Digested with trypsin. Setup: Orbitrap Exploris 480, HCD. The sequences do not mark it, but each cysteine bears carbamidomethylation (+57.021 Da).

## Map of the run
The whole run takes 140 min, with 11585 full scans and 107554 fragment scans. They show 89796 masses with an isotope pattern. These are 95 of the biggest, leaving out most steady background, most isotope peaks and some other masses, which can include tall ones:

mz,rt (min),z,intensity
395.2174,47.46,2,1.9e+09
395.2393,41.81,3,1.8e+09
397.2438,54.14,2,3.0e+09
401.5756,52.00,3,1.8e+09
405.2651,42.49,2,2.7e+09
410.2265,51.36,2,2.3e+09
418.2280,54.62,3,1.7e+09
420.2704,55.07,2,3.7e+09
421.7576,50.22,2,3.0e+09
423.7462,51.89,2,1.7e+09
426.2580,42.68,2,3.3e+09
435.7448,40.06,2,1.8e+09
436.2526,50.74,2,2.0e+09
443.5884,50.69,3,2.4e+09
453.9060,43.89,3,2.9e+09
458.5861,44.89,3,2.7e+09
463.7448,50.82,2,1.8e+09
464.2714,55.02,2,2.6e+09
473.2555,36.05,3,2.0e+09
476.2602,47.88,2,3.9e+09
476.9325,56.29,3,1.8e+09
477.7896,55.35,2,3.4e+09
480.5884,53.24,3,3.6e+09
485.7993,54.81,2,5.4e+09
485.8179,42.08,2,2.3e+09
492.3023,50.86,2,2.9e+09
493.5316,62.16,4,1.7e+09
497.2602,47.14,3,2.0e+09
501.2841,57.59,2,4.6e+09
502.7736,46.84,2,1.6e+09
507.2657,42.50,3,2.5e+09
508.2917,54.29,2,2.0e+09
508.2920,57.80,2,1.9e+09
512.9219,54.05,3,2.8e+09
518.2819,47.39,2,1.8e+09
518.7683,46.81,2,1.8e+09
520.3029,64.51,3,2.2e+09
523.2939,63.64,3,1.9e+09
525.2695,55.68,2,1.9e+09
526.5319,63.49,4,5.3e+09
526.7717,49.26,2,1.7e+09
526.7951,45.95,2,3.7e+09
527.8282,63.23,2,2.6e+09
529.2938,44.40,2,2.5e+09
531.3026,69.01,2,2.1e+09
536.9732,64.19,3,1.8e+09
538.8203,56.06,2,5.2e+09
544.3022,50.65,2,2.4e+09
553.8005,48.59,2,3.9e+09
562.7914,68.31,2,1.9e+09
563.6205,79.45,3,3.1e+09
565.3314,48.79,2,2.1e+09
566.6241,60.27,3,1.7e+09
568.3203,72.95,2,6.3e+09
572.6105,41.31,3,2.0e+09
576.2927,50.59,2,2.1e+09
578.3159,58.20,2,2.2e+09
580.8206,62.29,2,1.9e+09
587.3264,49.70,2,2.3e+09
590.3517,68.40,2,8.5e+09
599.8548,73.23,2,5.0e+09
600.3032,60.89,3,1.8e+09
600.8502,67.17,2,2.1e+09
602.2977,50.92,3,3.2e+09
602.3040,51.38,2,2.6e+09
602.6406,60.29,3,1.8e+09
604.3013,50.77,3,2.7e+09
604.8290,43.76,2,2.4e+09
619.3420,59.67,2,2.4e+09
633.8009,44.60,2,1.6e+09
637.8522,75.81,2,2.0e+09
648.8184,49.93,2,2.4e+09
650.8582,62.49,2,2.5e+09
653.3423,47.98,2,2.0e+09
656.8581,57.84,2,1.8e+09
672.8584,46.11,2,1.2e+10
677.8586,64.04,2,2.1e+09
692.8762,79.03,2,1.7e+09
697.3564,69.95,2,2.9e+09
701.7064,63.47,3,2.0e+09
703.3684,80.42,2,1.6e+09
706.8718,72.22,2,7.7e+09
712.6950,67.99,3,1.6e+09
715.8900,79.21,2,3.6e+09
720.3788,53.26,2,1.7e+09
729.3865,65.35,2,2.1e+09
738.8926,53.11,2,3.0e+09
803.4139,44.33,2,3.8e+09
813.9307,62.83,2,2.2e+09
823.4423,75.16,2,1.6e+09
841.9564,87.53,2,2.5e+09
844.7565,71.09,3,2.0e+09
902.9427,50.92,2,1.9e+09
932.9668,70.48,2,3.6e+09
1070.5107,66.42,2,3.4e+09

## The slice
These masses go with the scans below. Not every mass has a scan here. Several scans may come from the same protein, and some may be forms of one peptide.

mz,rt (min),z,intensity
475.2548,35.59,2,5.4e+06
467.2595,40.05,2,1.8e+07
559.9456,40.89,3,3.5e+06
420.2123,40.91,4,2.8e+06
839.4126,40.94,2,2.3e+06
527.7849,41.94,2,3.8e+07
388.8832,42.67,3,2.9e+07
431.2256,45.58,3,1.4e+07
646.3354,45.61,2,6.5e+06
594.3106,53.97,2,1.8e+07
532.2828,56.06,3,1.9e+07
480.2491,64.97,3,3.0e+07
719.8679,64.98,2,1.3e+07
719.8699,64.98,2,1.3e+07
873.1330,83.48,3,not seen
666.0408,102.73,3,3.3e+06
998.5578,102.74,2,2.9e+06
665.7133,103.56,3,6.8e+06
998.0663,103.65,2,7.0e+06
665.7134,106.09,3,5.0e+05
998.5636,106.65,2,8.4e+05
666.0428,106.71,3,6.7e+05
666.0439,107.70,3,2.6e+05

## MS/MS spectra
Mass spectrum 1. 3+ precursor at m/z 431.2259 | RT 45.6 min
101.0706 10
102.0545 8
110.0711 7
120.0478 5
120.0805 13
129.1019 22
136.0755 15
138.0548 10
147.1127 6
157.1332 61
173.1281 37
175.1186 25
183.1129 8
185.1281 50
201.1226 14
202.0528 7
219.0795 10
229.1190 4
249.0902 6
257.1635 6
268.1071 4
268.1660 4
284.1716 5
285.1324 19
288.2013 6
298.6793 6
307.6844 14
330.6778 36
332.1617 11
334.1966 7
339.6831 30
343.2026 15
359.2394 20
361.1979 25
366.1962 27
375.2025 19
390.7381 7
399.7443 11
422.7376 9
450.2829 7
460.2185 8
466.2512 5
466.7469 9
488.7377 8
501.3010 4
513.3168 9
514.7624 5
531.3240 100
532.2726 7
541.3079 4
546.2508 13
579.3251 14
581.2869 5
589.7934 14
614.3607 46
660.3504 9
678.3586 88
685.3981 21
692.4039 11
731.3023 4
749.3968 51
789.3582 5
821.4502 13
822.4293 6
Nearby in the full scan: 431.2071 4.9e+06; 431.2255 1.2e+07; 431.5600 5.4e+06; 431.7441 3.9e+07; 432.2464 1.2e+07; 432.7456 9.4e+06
Possible peptides:
- LDNQEIEFKR - 0.90
From: Solvent efflux pump periplasmic linker SrpA (srpA, A0A6N2REW7, Bacteroides intestinalis)
Annotation:
imm(Q): 101.0706
imm(E): 102.0545
imm(F): 120.0805
y1: 175.1186
a2: 201.1226
b2: 229.1190
y3: 450.2829
y7-H2O++: 466.2512
y7-NH3++: 466.7469
y8++: 532.2726
y4: 579.3251
y9-NH3++: 581.2869
y9++: 589.7934
y5: 692.4039
y6: 821.4502

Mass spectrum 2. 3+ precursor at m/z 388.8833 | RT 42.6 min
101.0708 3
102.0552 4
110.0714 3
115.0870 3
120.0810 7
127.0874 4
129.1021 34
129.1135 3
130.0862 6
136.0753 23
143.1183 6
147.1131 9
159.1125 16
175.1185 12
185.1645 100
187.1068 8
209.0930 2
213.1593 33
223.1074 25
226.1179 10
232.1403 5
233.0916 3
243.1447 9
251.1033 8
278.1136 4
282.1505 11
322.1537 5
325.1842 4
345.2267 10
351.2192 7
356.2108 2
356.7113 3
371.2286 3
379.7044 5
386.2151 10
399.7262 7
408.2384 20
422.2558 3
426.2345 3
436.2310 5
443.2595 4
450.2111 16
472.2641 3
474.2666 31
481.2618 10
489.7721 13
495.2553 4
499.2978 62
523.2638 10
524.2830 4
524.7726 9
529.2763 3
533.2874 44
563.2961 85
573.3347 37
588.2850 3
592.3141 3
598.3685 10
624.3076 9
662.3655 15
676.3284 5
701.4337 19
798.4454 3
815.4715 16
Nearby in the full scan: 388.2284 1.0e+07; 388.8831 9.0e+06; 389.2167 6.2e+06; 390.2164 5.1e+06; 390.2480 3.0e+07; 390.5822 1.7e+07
Possible peptides:
- VSYNKVELGR - 0.99
From: Solvent efflux pump periplasmic linker SrpA (srpA, A0A6N2REW7, Bacteroides intestinalis)
Annotation:
imm(E): 102.0552
imm(R): 129.1135
imm(Y): 136.0753
a2: 159.1125
y1: 175.1185
b2: 187.1068
y2: 232.1403
y3: 345.2267
y6++: 351.2192
y7-NH3++: 399.7262
y7++: 408.2384
y4: 474.2666
y8-NH3++: 481.2618
y8++: 489.7721
y9-H2O++: 524.2830
y9-NH3++: 524.7726
y9++: 533.2874
y5: 573.3347
b5: 592.3141
y6: 701.4337
y7-NH3: 798.4454
y7: 815.4715
Another precursor seems to contribute: KNSIVTSFNR (3+), giving b2 243.1447, y3 436.2310, b4 443.2595, y4 523.2638, y5 624.3076

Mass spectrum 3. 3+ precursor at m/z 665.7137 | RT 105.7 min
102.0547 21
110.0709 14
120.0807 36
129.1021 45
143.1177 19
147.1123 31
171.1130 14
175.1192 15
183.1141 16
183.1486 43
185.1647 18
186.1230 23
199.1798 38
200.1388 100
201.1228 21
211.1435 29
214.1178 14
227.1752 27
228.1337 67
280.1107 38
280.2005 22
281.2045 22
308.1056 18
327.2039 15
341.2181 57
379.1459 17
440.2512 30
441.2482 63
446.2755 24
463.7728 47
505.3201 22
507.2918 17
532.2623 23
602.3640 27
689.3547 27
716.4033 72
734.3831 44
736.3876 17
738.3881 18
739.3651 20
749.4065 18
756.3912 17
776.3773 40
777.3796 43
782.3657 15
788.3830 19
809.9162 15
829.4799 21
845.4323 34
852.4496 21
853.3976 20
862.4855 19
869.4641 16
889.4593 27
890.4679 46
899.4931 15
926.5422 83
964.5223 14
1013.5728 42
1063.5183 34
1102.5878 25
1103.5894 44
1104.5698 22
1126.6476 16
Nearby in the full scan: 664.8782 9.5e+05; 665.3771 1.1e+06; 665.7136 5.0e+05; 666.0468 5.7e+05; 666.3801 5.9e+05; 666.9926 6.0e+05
Possible peptides:
- NLLENTALLSPINGVVTAR - 0.99
From: Solvent efflux pump periplasmic linker SrpA (srpA, A0A6N2REW7, Bacteroides intestinalis)
Annotation:
imm(E): 102.0547
y1: 175.1192
a2: 200.1388
b2: 228.1337
b3: 341.2181
y4: 446.2755
y9++: 463.7728
y10++: 507.2918
y6: 602.3640
y7: 716.4033
b7-H2O: 738.3881
b7-NH3: 739.3651
b7: 756.3912
y8: 829.4799
b8-NH3: 852.4496
b8: 869.4641
y9: 926.5422
y10: 1013.5728
y11: 1126.6476

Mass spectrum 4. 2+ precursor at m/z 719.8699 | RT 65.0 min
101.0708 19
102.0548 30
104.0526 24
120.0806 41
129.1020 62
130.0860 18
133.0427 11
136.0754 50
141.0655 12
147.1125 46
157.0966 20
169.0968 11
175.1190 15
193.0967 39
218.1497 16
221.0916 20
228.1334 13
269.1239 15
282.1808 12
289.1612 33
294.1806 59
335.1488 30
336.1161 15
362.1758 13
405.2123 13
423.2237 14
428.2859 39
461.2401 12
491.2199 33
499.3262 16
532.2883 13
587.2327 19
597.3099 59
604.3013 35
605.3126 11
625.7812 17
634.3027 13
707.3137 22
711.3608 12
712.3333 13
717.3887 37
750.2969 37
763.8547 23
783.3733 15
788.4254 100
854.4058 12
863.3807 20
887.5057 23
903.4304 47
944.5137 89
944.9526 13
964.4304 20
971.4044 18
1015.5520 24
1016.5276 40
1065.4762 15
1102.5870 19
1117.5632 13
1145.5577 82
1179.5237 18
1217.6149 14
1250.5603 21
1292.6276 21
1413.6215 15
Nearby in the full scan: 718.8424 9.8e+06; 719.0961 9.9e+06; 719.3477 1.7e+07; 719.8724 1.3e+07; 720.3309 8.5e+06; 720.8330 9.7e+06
Possible peptides:
- FRLDNQEIEFK - 0.99
From: Solvent efflux pump periplasmic linker SrpA (srpA, A0A6N2REW7, Bacteroides intestinalis)
Annotation:
imm(Q): 101.0708
imm(E): 102.0548
imm(F): 120.0806
y1-H2O: 129.1020
y1-NH3: 130.0860
y1: 147.1125
y2: 294.1806
y3-H2O: 405.2123
y3: 423.2237
b4: 532.2883
p-NH3++: 711.3608
b7: 903.4304
a9: 1117.5632
b9: 1145.5577
b10: 1292.6276
Another precursor seems to contribute: VGSDCILYANTTIYHDCR (3+), giving b2 157.0966, y1 175.1190, y2 335.1488, y4 587.2327, y5 750.2969, y6 863.3807, y7 964.4304, y8 1065.4762, y9 1179.5237, y10 1250.5603, y11 1413.6215

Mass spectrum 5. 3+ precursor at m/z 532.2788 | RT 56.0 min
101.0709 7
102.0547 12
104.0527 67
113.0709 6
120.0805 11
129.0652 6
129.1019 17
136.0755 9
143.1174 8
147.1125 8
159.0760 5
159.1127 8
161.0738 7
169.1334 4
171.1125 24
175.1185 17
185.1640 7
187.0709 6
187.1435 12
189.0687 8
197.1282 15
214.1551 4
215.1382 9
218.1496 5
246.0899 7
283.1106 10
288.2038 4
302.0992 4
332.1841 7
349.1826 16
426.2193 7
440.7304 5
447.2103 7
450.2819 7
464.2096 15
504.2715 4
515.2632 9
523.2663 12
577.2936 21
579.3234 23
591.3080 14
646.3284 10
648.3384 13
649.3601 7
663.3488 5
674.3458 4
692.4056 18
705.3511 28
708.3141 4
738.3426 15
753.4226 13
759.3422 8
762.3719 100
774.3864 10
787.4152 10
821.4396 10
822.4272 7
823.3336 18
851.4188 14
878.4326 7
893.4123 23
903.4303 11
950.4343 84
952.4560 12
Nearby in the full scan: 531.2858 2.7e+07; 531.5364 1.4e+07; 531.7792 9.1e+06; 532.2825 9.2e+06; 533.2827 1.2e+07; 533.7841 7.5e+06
Relative to scan 4, the neutral mass is about 156.09 Da heavier. Shared peaks include scan 4's b7. Moved by the same mass: that scan's y2 to 450.2819 (y3 here), y3 to 579.3234 (y4 here).
Possible peptides:
- FRLDNQEIEFKR - 0.90
From: Solvent efflux pump periplasmic linker SrpA (srpA, A0A6N2REW7, Bacteroides intestinalis)
Annotation:
imm(Q): 101.0709
imm(E): 102.0547
imm(F): 120.0805
y1: 175.1185
y3: 450.2819
b4-NH3: 515.2632
y4: 579.3234
b5: 646.3284
y5: 692.4056
b6: 774.3864
b7: 903.4303

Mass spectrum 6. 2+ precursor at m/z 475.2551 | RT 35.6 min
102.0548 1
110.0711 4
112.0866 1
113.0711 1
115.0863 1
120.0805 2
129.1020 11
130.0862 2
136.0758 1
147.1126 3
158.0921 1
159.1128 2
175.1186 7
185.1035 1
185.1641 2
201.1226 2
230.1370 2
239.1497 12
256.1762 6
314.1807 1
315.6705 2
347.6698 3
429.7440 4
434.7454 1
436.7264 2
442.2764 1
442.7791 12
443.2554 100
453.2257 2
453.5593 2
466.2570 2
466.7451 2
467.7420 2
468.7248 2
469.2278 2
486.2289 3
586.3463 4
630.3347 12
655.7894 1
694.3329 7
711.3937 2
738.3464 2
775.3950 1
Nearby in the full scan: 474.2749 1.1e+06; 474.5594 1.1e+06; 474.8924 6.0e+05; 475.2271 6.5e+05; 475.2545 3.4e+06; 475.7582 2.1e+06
Possible peptides:
- VRPGM[+15.9949]FAR - 0.85
- something else - 0.15
From: Solvent efflux pump periplasmic linker SrpA (srpA, A0A6N2REW7, Bacteroides intestinalis)
Annotation:
imm(R-NH3): 112.0866
imm(F): 120.0805
y1-NH3: 158.0921
y1: 175.1186
b2-NH3: 239.1497
b2: 256.1762
y6-CH4SO++: 315.6705
y6++: 347.6698
p-CH4SO++: 443.2554
p-NH3++: 466.7451
y6-CH4SO: 630.3347
y6: 694.3329
b7-CH4SO: 711.3937
b7: 775.3950

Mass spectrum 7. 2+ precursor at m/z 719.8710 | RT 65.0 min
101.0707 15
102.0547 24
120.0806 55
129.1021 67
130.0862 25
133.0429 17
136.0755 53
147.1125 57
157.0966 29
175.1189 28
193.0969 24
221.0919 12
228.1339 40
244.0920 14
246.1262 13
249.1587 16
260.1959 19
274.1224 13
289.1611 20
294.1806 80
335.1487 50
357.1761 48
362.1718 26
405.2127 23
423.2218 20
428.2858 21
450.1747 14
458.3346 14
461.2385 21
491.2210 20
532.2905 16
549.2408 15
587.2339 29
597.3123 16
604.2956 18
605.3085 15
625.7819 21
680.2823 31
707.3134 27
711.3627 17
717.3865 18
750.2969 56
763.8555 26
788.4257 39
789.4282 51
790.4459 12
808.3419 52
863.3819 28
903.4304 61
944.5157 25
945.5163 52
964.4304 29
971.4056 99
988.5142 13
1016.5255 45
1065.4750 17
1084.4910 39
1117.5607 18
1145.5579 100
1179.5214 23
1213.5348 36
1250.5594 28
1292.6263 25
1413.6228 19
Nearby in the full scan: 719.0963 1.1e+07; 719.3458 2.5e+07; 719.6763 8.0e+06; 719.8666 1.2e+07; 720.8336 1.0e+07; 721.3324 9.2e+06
Same precursor as scan 4 and at about the same time. Shared peaks include that scan's b4, b7, b9, b10, y1, y2 and y3.
Possible peptides:
- FRLDNQEIEFK - 0.99
From: Solvent efflux pump periplasmic linker SrpA (srpA, A0A6N2REW7, Bacteroides intestinalis)
Annotation:
imm(Q): 101.0707
imm(E): 102.0547
imm(F): 120.0806
y1-H2O: 129.1021
y1-NH3: 130.0862
y1: 147.1125
y2: 294.1806
y3-H2O: 405.2127
y3: 423.2218
b4: 532.2905
p-NH3++: 711.3627
b7: 903.4304
y9-H2O: 1117.5607
b9: 1145.5579
b10: 1292.6263
Another precursor seems to contribute: VGSDCILYANTTIYHDCR (3+), giving b2 157.0966, y1 175.1189, y2 335.1487, y3 450.1747, y4 587.2339, y5 750.2969, y6 863.3819, y7 964.4304, y8 1065.4750, y9 1179.5214, y10 1250.5594, y11 1413.6228

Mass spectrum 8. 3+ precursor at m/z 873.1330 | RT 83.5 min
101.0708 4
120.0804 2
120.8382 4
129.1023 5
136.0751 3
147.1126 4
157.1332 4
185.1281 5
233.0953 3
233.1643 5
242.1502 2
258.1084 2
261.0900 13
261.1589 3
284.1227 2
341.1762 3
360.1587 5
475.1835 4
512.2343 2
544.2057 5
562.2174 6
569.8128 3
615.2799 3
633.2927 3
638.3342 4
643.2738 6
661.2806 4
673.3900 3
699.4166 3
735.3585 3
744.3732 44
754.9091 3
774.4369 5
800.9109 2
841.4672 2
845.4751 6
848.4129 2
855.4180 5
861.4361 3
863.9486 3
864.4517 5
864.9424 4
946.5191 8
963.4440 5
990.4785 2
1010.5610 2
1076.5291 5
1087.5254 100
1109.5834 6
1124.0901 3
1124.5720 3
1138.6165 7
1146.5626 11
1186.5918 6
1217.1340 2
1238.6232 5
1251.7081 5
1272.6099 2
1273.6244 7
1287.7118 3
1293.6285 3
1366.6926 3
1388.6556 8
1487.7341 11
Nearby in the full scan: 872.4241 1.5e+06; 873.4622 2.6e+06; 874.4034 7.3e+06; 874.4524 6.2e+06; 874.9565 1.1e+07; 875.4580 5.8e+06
Possible peptides:
- LASVTARPVDQIQEYTATVQAEVK - 0.99
From: Solvent efflux pump periplasmic linker SrpA (srpA, A0A6N2REW7, Bacteroides intestinalis)
Annotation:
imm(Q): 101.0708
y1-H2O: 129.1023
imm(Y): 136.0751
y1: 147.1126
a2: 157.1332
b2: 185.1281
b11++: 569.8128
y6: 673.3900
b7: 699.4166
b14++: 754.9091
y7: 774.4369
y8: 845.4751
y9: 946.5191
b10: 1010.5610
y10: 1109.5834
y20++: 1124.0901
b11: 1138.6165
b22++: 1186.5918
y22++: 1217.1340
y11: 1238.6232
b12: 1251.7081
y12: 1366.6926

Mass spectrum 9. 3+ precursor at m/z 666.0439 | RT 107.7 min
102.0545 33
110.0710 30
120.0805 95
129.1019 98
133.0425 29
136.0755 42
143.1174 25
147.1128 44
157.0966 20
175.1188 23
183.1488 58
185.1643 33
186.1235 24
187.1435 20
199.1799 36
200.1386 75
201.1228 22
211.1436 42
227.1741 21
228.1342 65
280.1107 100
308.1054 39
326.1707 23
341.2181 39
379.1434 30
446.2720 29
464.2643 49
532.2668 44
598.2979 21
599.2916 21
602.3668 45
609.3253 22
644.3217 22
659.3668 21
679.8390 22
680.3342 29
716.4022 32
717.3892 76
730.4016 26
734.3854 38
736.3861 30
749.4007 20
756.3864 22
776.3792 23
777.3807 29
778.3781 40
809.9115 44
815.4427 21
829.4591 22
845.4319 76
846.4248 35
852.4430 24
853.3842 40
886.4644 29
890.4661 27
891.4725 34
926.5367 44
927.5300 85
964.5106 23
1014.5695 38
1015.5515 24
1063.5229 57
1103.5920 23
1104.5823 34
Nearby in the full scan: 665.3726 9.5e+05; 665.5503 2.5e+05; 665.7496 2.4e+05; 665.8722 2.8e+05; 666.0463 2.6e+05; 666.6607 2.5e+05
Compared with scan 3, this peptide measures about 0.99 Da heavier. The peaks in common include that scan's b2, b3, b7, y1, y4 and y6. Shifted by that mass, divided by the ion's charge: that scan's y7 to 717.3892, y9 to 927.5300, y9++ to 464.2643.
Possible peptides:
- NLLENTALLSPIN[+0.9840]GVVTAR - 0.98
From: Solvent efflux pump periplasmic linker SrpA (srpA, A0A6N2REW7, Bacteroides intestinalis)
Annotation:
imm(E): 102.0545
y1: 175.1188
a2: 200.1386
b2: 228.1342
int. PIN[+0.9840]: 326.1707
b3: 341.2181
y4: 446.2720
y9++: 464.2643
y6: 602.3668
y7: 717.3892
b7: 756.3864
b8-NH3: 852.4430
y9: 927.5300

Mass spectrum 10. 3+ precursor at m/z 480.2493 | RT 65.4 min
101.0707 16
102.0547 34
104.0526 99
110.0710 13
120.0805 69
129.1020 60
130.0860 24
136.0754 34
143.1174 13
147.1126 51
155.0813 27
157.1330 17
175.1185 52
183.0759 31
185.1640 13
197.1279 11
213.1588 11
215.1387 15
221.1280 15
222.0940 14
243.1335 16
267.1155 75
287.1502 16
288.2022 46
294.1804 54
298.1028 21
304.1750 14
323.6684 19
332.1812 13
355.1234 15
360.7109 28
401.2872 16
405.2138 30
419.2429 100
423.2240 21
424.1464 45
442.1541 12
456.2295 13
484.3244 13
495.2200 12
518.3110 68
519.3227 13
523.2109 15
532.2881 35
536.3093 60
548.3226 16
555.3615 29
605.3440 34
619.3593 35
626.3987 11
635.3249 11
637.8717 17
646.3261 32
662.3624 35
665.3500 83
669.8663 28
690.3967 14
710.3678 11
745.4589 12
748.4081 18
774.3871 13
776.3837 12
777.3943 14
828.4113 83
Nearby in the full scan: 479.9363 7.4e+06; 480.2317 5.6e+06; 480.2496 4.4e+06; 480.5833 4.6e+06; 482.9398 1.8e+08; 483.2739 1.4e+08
Same neutral mass as scan 4, at another charge and at about the same time. Recurring here: that scan's b4, y1, y2 and y3.
Possible peptides:
- FRLDNQEIEFK - 0.99
From: Solvent efflux pump periplasmic linker SrpA (srpA, A0A6N2REW7, Bacteroides intestinalis)
Annotation:
imm(Q): 101.0707
imm(E): 102.0547
imm(F): 120.0805
y1-H2O: 129.1020
y1-NH3: 130.0860
y1: 147.1126
b2-NH3: 287.1502
y2: 294.1804
b2: 304.1750
b5++: 323.6684
y3-H2O: 405.2138
y3: 423.2240
b4: 532.2881
y4: 536.3093
b5: 646.3261
y5: 665.3500
b6: 774.3871
y6-NH3: 776.3837
Another precursor seems to contribute: VGIGHGNLAAM[+15.9949]LLR (3+), giving y1 175.1185, y2 288.2022, y3 401.2872, y4 548.3226, y5 619.3593, b7 635.3249, y6 690.3967, b8 748.4081

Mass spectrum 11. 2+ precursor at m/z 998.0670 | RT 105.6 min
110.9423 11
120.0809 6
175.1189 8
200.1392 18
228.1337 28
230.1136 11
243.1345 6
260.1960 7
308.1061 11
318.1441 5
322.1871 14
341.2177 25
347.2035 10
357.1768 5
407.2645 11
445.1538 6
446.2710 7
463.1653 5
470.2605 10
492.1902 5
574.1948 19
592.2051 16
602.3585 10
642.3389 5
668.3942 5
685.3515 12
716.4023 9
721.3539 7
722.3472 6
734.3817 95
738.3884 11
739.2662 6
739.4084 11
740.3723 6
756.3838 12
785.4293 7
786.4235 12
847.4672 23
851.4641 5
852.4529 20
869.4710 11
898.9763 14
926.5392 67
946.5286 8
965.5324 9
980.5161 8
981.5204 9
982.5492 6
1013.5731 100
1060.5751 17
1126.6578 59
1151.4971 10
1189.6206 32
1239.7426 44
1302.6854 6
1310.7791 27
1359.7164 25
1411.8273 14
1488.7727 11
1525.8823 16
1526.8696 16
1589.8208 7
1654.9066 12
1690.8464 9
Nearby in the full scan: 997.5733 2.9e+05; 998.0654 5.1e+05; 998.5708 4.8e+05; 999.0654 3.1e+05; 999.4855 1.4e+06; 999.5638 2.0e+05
The same neutral mass as scan 3, in a different charge state and at about the same time. The peaks in common include that scan's b8, y1, y4, y6, y7, y9, y10 and y11.
Possible peptides:
- NLLENTALLSPINGVVTAR - 0.99
From: Solvent efflux pump periplasmic linker SrpA (srpA, A0A6N2REW7, Bacteroides intestinalis)
Annotation:
y1: 175.1189
a2: 200.1392
b2: 228.1337
int. LE: 243.1345
b3: 341.2177
y3: 347.2035
int. LEN: 357.1768
y4: 446.2710
b4: 470.2605
y6: 602.3585
b6: 685.3515
y7: 716.4023
b7: 756.3838
b8-H2O: 851.4641
b8-NH3: 852.4529
b8: 869.4710
y9: 926.5392
b9-NH3: 965.5324
b9: 982.5492
y10: 1013.5731
y11: 1126.6578
y12: 1239.7426
y13: 1310.7791
y14: 1411.8273
y16: 1654.9066

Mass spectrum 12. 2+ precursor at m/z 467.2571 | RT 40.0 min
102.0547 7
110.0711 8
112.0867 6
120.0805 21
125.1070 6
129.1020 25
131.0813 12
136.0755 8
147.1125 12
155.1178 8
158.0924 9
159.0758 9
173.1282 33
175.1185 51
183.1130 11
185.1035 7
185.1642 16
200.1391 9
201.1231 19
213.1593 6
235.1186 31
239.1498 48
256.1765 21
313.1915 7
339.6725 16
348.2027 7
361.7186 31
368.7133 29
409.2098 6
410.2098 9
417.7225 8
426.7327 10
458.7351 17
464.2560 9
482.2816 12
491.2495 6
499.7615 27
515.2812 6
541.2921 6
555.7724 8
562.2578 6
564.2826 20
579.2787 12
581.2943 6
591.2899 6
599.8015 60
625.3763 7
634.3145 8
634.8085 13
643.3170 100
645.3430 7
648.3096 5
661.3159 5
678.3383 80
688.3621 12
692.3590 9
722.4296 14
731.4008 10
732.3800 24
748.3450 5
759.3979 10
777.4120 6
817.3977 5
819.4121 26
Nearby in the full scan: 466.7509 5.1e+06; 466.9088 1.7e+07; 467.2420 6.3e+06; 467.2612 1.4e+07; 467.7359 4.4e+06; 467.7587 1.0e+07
Compared with scan 6, the neutral mass is about 16.00 Da lighter. Recurring here: scan 6's b2 and y1. Moved by the same mass, divided by the ion's charge: scan 6's b7 to 759.3979, y6 to 678.3383, y6++ to 339.6725.
Possible peptides:
- VRPGMFAR - 0.99
From: Solvent efflux pump periplasmic linker SrpA (srpA, A0A6N2REW7, Bacteroides intestinalis)
Annotation:
imm(R-NH3): 112.0867
imm(F): 120.0805
y1-NH3: 158.0924
y1: 175.1185
b2-NH3: 239.1498
b2: 256.1765
y6++: 339.6725
y7-NH3++: 409.2098
y7++: 417.7225
b5: 541.2921
y6-NH3: 661.3159
y6: 678.3383
b6: 688.3621
a7: 731.4008
b7: 759.3979

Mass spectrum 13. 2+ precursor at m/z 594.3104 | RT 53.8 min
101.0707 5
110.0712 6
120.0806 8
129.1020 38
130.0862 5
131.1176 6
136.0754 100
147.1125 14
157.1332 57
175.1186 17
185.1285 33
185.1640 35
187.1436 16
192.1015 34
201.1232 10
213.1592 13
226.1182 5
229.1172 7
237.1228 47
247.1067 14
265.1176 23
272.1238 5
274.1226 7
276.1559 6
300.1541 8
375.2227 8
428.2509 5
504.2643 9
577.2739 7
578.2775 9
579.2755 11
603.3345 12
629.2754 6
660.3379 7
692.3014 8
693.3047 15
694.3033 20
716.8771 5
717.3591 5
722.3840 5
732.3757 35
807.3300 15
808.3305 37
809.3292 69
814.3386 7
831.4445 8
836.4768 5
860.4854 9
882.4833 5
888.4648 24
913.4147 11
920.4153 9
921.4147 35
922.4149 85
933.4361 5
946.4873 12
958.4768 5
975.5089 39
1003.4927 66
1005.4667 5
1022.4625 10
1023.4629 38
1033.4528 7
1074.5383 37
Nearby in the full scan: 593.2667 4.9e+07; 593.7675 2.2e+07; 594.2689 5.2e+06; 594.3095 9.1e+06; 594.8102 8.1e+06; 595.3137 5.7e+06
Possible peptides:
- LADGVEVEVEK - 0.99
From: Solvent efflux pump periplasmic linker SrpA (srpA, A0A6N2REW7, Bacteroides intestinalis)
Annotation:
y1-H2O: 129.1020
y1-NH3: 130.0862
y1: 147.1125
a2: 157.1332
b2: 185.1285
int. DGV: 272.1238
y2: 276.1559
b3: 300.1541
y3: 375.2227
y4: 504.2643
y5: 603.3345
y6: 732.3757
y7: 831.4445
y8: 888.4648
y9: 1003.4927
y10: 1074.5383
Another precursor seems to contribute: YTIDDCIER (2+), giving y1 175.1186, b2 265.1176, y4 577.2739, y5 692.3014, y6 807.3300, y7 920.4153

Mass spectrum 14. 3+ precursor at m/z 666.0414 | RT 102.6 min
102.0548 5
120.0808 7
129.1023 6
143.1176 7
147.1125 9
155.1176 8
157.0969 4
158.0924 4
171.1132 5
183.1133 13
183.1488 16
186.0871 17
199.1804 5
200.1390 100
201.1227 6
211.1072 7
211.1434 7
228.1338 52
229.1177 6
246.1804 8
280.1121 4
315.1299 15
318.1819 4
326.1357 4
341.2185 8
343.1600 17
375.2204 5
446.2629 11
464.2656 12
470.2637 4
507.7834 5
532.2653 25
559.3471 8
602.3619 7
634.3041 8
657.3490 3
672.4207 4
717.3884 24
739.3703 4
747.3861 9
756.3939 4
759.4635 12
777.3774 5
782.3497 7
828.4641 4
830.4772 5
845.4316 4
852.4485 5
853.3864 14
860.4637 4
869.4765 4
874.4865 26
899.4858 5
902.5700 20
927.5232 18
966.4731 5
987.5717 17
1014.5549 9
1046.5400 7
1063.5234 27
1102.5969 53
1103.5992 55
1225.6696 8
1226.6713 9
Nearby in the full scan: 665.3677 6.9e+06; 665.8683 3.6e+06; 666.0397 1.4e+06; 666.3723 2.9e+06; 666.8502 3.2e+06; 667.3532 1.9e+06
The same precursor as scan 9, but 5 min earlier. Shared peaks include scan 9's b2, b3, b7, y6, y7, y9 and y9++.
Possible peptides:
- NLLENTALLSPIN[+0.9840]GVVTAR - 0.99
From: Solvent efflux pump periplasmic linker SrpA (srpA, A0A6N2REW7, Bacteroides intestinalis)
Annotation:
imm(E): 102.0548
y1-NH3: 158.0924
a2: 200.1390
b2-NH3: 211.1072
b2: 228.1338
b3: 341.2185
y9++: 464.2656
b4: 470.2637
y10++: 507.7834
y6: 602.3619
y7: 717.3884
b7-NH3: 739.3703
b7: 756.3939
y16++: 828.4641
y8: 830.4772
b8-NH3: 852.4485
b8: 869.4765
y9: 927.5232
y10: 1014.5549

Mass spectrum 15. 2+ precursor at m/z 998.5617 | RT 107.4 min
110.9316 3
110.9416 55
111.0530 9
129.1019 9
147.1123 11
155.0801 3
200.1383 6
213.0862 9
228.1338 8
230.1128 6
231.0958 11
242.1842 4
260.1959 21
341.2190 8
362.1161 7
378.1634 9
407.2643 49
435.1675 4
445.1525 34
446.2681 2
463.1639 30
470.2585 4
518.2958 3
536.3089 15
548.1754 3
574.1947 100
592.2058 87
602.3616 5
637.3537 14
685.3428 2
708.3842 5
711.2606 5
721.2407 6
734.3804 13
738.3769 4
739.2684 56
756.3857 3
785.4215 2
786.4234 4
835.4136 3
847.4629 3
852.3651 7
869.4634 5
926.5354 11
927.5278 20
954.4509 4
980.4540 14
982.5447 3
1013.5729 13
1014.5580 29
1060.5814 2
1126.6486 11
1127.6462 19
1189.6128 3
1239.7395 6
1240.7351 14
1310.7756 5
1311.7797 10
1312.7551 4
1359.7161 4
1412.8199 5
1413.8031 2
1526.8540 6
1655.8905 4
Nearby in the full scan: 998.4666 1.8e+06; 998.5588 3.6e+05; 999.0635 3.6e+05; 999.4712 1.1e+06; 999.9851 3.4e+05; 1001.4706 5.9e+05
The same neutral mass as scan 9, at another charge and at about the same time. Recurring here: that scan's b2, b3, b7, y4, y6 and y9.
Possible peptides:
- NLLENTALLSPIN[+0.9840]GVVTAR - 0.95
From: Solvent efflux pump periplasmic linker SrpA (srpA, A0A6N2REW7, Bacteroides intestinalis)
Annotation:
a2: 200.1383
b2: 228.1338
b3: 341.2190
y4: 446.2681
b4: 470.2585
y6: 602.3616
b6: 685.3428
b7-H2O: 738.3769
b7: 756.3857
b8: 869.4634
y9: 927.5278
b9: 982.5447
y10: 1014.5580
y11: 1127.6462
y12: 1240.7351
y13: 1311.7797
y14: 1412.8199
y15: 1526.8540
y16: 1655.8905

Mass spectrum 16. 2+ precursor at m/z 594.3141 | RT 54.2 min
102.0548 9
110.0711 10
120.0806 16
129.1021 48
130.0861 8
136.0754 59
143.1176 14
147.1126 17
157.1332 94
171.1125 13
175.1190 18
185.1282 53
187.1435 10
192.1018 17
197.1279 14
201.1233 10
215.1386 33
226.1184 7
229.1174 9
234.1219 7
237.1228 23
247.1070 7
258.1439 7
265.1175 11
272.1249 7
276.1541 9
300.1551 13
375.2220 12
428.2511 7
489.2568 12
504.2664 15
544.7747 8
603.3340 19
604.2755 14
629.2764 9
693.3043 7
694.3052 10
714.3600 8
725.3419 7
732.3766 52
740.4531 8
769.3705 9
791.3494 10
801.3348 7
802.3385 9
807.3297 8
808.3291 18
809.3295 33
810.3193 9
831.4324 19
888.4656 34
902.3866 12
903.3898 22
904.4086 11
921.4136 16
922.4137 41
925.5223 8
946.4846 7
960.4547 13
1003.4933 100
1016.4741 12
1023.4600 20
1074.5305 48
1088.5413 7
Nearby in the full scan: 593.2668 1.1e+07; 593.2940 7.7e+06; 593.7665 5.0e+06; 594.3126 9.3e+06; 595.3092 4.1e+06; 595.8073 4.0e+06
Same precursor as scan 13 and at about the same time. Recurring here: that scan's y2, y3, y4, y5, y6, y8, y9 and y10.
Possible peptides:
- LADGVEVEVEK - 0.99
From: Solvent efflux pump periplasmic linker SrpA (srpA, A0A6N2REW7, Bacteroides intestinalis)
Annotation:
imm(E): 102.0548
y1-H2O: 129.1021
y1-NH3: 130.0861
y1: 147.1126
a2: 157.1332
b2: 185.1282
int. VE-CO: 201.1233
int. VE: 229.1174
y2-H2O: 258.1439
int. DGV: 272.1249
y2: 276.1541
b3: 300.1551
y3: 375.2220
y4: 504.2664
y5: 603.3340
y6-H2O: 714.3600
y6: 732.3766
y8: 888.4656
y9: 1003.4933
y10: 1074.5305

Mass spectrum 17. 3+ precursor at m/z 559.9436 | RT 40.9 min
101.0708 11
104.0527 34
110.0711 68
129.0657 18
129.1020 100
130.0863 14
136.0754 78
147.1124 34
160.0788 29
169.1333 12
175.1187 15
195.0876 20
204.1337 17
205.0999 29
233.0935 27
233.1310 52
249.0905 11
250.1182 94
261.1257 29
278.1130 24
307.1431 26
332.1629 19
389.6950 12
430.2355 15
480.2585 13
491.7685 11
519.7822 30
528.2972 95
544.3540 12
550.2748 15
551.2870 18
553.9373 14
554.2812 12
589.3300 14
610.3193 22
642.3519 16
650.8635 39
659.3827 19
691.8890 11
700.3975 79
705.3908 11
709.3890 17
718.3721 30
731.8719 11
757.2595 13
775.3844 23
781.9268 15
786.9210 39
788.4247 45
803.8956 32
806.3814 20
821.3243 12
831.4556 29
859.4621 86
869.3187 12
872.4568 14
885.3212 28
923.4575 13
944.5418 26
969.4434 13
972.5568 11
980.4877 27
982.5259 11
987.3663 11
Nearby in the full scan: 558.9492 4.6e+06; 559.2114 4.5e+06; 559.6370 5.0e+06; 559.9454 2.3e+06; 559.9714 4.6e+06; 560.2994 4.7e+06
Possible peptides:
- AGSGDRYVYVYKDGK - 0.99
From: Solvent efflux pump periplasmic linker SrpA (srpA, A0A6N2REW7, Bacteroides intestinalis)
Annotation:
a2: 101.0708
b2: 129.0657
y1-H2O: 129.1020
y1-NH3: 130.0863
imm(Y): 136.0754
y1: 147.1124
y2: 204.1337
y4-NH3: 430.2355
p-H2O+++: 553.9373
y5: 610.3193
y6: 709.3890
y12++: 731.8719
y13++: 775.3844
y14++: 803.8956
b8: 806.3814
y7: 872.4568
b9: 969.4434
Another precursor seems to contribute: M[+15.9949]LAEDLKQR (2+), giving y1 175.1187, b2 261.1257, b3 332.1629, y4 544.3540, y5 659.3827, y6 788.4247, y7 859.4621

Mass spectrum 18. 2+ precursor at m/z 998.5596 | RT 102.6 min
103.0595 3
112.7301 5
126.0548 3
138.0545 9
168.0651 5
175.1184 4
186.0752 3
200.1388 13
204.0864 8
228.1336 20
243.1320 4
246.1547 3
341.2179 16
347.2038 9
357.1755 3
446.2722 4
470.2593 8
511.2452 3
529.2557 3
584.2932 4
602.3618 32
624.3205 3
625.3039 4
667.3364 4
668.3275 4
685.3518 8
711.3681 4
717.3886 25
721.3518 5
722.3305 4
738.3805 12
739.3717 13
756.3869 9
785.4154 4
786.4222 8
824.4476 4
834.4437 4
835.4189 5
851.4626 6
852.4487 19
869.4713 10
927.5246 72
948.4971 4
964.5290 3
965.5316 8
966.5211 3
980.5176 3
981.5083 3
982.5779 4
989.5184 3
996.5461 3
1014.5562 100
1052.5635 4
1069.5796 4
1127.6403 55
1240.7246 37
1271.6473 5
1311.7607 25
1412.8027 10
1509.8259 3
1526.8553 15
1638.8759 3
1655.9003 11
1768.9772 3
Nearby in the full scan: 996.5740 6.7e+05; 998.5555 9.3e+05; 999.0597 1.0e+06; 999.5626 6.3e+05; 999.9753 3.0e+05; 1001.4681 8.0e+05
The same neutral mass as scan 14, at another charge and at about the same time. Shared peaks include scan 14's b3, b4, b7, b8, y6, y7, y9 and y10.
Possible peptides:
- NLLENTALLSPIN[+0.9840]GVVTAR - 0.99
From: Solvent efflux pump periplasmic linker SrpA (srpA, A0A6N2REW7, Bacteroides intestinalis)
Annotation:
y1: 175.1184
a2: 200.1388
b2: 228.1336
int. LE: 243.1320
y2: 246.1547
b3: 341.2179
y3: 347.2038
int. LEN: 357.1755
y4: 446.2722
b4: 470.2593
y6: 602.3618
b6-H2O: 667.3364
b6-NH3: 668.3275
b6: 685.3518
y7: 717.3886
b7-H2O: 738.3805
b7: 756.3869
b8-H2O: 851.4626
b8-NH3: 852.4487
b8: 869.4713
y9: 927.5246
b9-NH3: 965.5316
y10-H2O: 996.5461
y10: 1014.5562
b10-NH3: 1052.5635
b10: 1069.5796
y11: 1127.6403
y12: 1240.7246
y13: 1311.7607
y14: 1412.8027
y15-NH3: 1509.8259
y15: 1526.8553
y16-NH3: 1638.8759
y16: 1655.9003
y17: 1768.9772

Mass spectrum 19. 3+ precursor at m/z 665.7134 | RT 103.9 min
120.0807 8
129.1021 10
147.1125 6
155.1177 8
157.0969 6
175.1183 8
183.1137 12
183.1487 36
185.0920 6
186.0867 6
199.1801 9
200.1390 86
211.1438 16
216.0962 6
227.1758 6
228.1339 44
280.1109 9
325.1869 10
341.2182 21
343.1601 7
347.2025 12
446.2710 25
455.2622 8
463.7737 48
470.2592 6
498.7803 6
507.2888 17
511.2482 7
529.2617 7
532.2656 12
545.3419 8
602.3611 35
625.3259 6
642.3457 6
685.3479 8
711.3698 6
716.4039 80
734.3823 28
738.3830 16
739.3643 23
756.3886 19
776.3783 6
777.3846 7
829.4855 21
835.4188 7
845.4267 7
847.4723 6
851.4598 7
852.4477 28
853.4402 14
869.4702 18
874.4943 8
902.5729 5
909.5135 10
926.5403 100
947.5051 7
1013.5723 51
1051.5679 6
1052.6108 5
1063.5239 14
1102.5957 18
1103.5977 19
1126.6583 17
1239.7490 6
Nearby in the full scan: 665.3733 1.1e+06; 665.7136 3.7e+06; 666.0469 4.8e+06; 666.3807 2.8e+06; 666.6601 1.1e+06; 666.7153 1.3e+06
Same precursor as scan 3, but 2 min earlier. The peaks in common include scan 3's y6, y7, y8, y9, y9++, y10, y10++ and y11.
Possible peptides:
- NLLENTALLSPINGVVTAR - 0.99
From: Solvent efflux pump periplasmic linker SrpA (srpA, A0A6N2REW7, Bacteroides intestinalis)
Annotation:
int. GV-CO: 129.1021
int. GV: 157.0969
y1: 175.1183
int. PI-CO: 183.1487
int. SP: 185.0920
int. LL-CO: 199.1801
a2: 200.1390
int. PI: 211.1438
int. NT: 216.0962
int. LL: 227.1758
b2: 228.1339
int. PIN: 325.1869
b3: 341.2182
y3: 347.2025
y4: 446.2710
y9-NH3++: 455.2622
y9++: 463.7737
b4: 470.2592
y10-NH3++: 498.7803
y10++: 507.2888
y5: 545.3419
y6: 602.3611
b6: 685.3479
y7: 716.4039
b7-H2O: 738.3830
b7-NH3: 739.3643
b7: 756.3886
y8: 829.4855
b8-H2O: 851.4598
b8-NH3: 852.4477
b8: 869.4702
y9-NH3: 909.5135
y9: 926.5403
y10: 1013.5723
b10-H2O: 1051.5679
y11: 1126.6583
y12: 1239.7490

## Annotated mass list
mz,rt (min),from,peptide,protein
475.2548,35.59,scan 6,VRPGM[+15.9949]FAR,srpA
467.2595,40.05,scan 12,VRPGMFAR,srpA
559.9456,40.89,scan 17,AGSGDRYVYVYKDGK,srpA
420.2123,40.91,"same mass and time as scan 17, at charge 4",AGSGDRYVYVYKDGK,srpA
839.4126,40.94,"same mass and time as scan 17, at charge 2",AGSGDRYVYVYKDGK,srpA
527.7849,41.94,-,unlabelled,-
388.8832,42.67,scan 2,VSYNKVELGR,srpA
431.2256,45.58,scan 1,LDNQEIEFKR,srpA
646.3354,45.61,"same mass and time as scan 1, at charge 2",LDNQEIEFKR,srpA
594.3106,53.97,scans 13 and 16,LADGVEVEVEK,srpA
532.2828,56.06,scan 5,FRLDNQEIEFKR,srpA
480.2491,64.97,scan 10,FRLDNQEIEFK,srpA
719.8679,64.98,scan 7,FRLDNQEIEFK,srpA
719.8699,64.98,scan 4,FRLDNQEIEFK,srpA
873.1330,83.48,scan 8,LASVTARPVDQIQEYTATVQAEVK,srpA
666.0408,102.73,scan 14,NLLENTALLSPIN[+0.9840]GVVTAR,srpA
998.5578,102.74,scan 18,NLLENTALLSPIN[+0.9840]GVVTAR,srpA
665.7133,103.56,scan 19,NLLENTALLSPINGVVTAR,srpA
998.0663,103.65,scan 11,NLLENTALLSPINGVVTAR,srpA
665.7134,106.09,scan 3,NLLENTALLSPINGVVTAR,srpA
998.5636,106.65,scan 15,NLLENTALLSPIN[+0.9840]GVVTAR,srpA
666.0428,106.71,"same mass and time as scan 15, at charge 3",NLLENTALLSPIN[+0.9840]GVVTAR,srpA
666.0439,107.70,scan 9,NLLENTALLSPIN[+0.9840]GVVTAR,srpA

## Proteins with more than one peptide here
- Scans 1, 2, 3, 4, 5, 6, 7, 8, 9, 10, 11, 12, 13, 14, 15, 16, 17, 18 and 19: 9 peptides of Solvent efflux pump periplasmic linker SrpA (srpA, A0A6N2REW7, Bacteroides intestinalis). These scans cover residues 40-63, 104-115, 146-164, 250-257, 279-303 and 329-339 of its 339 residues.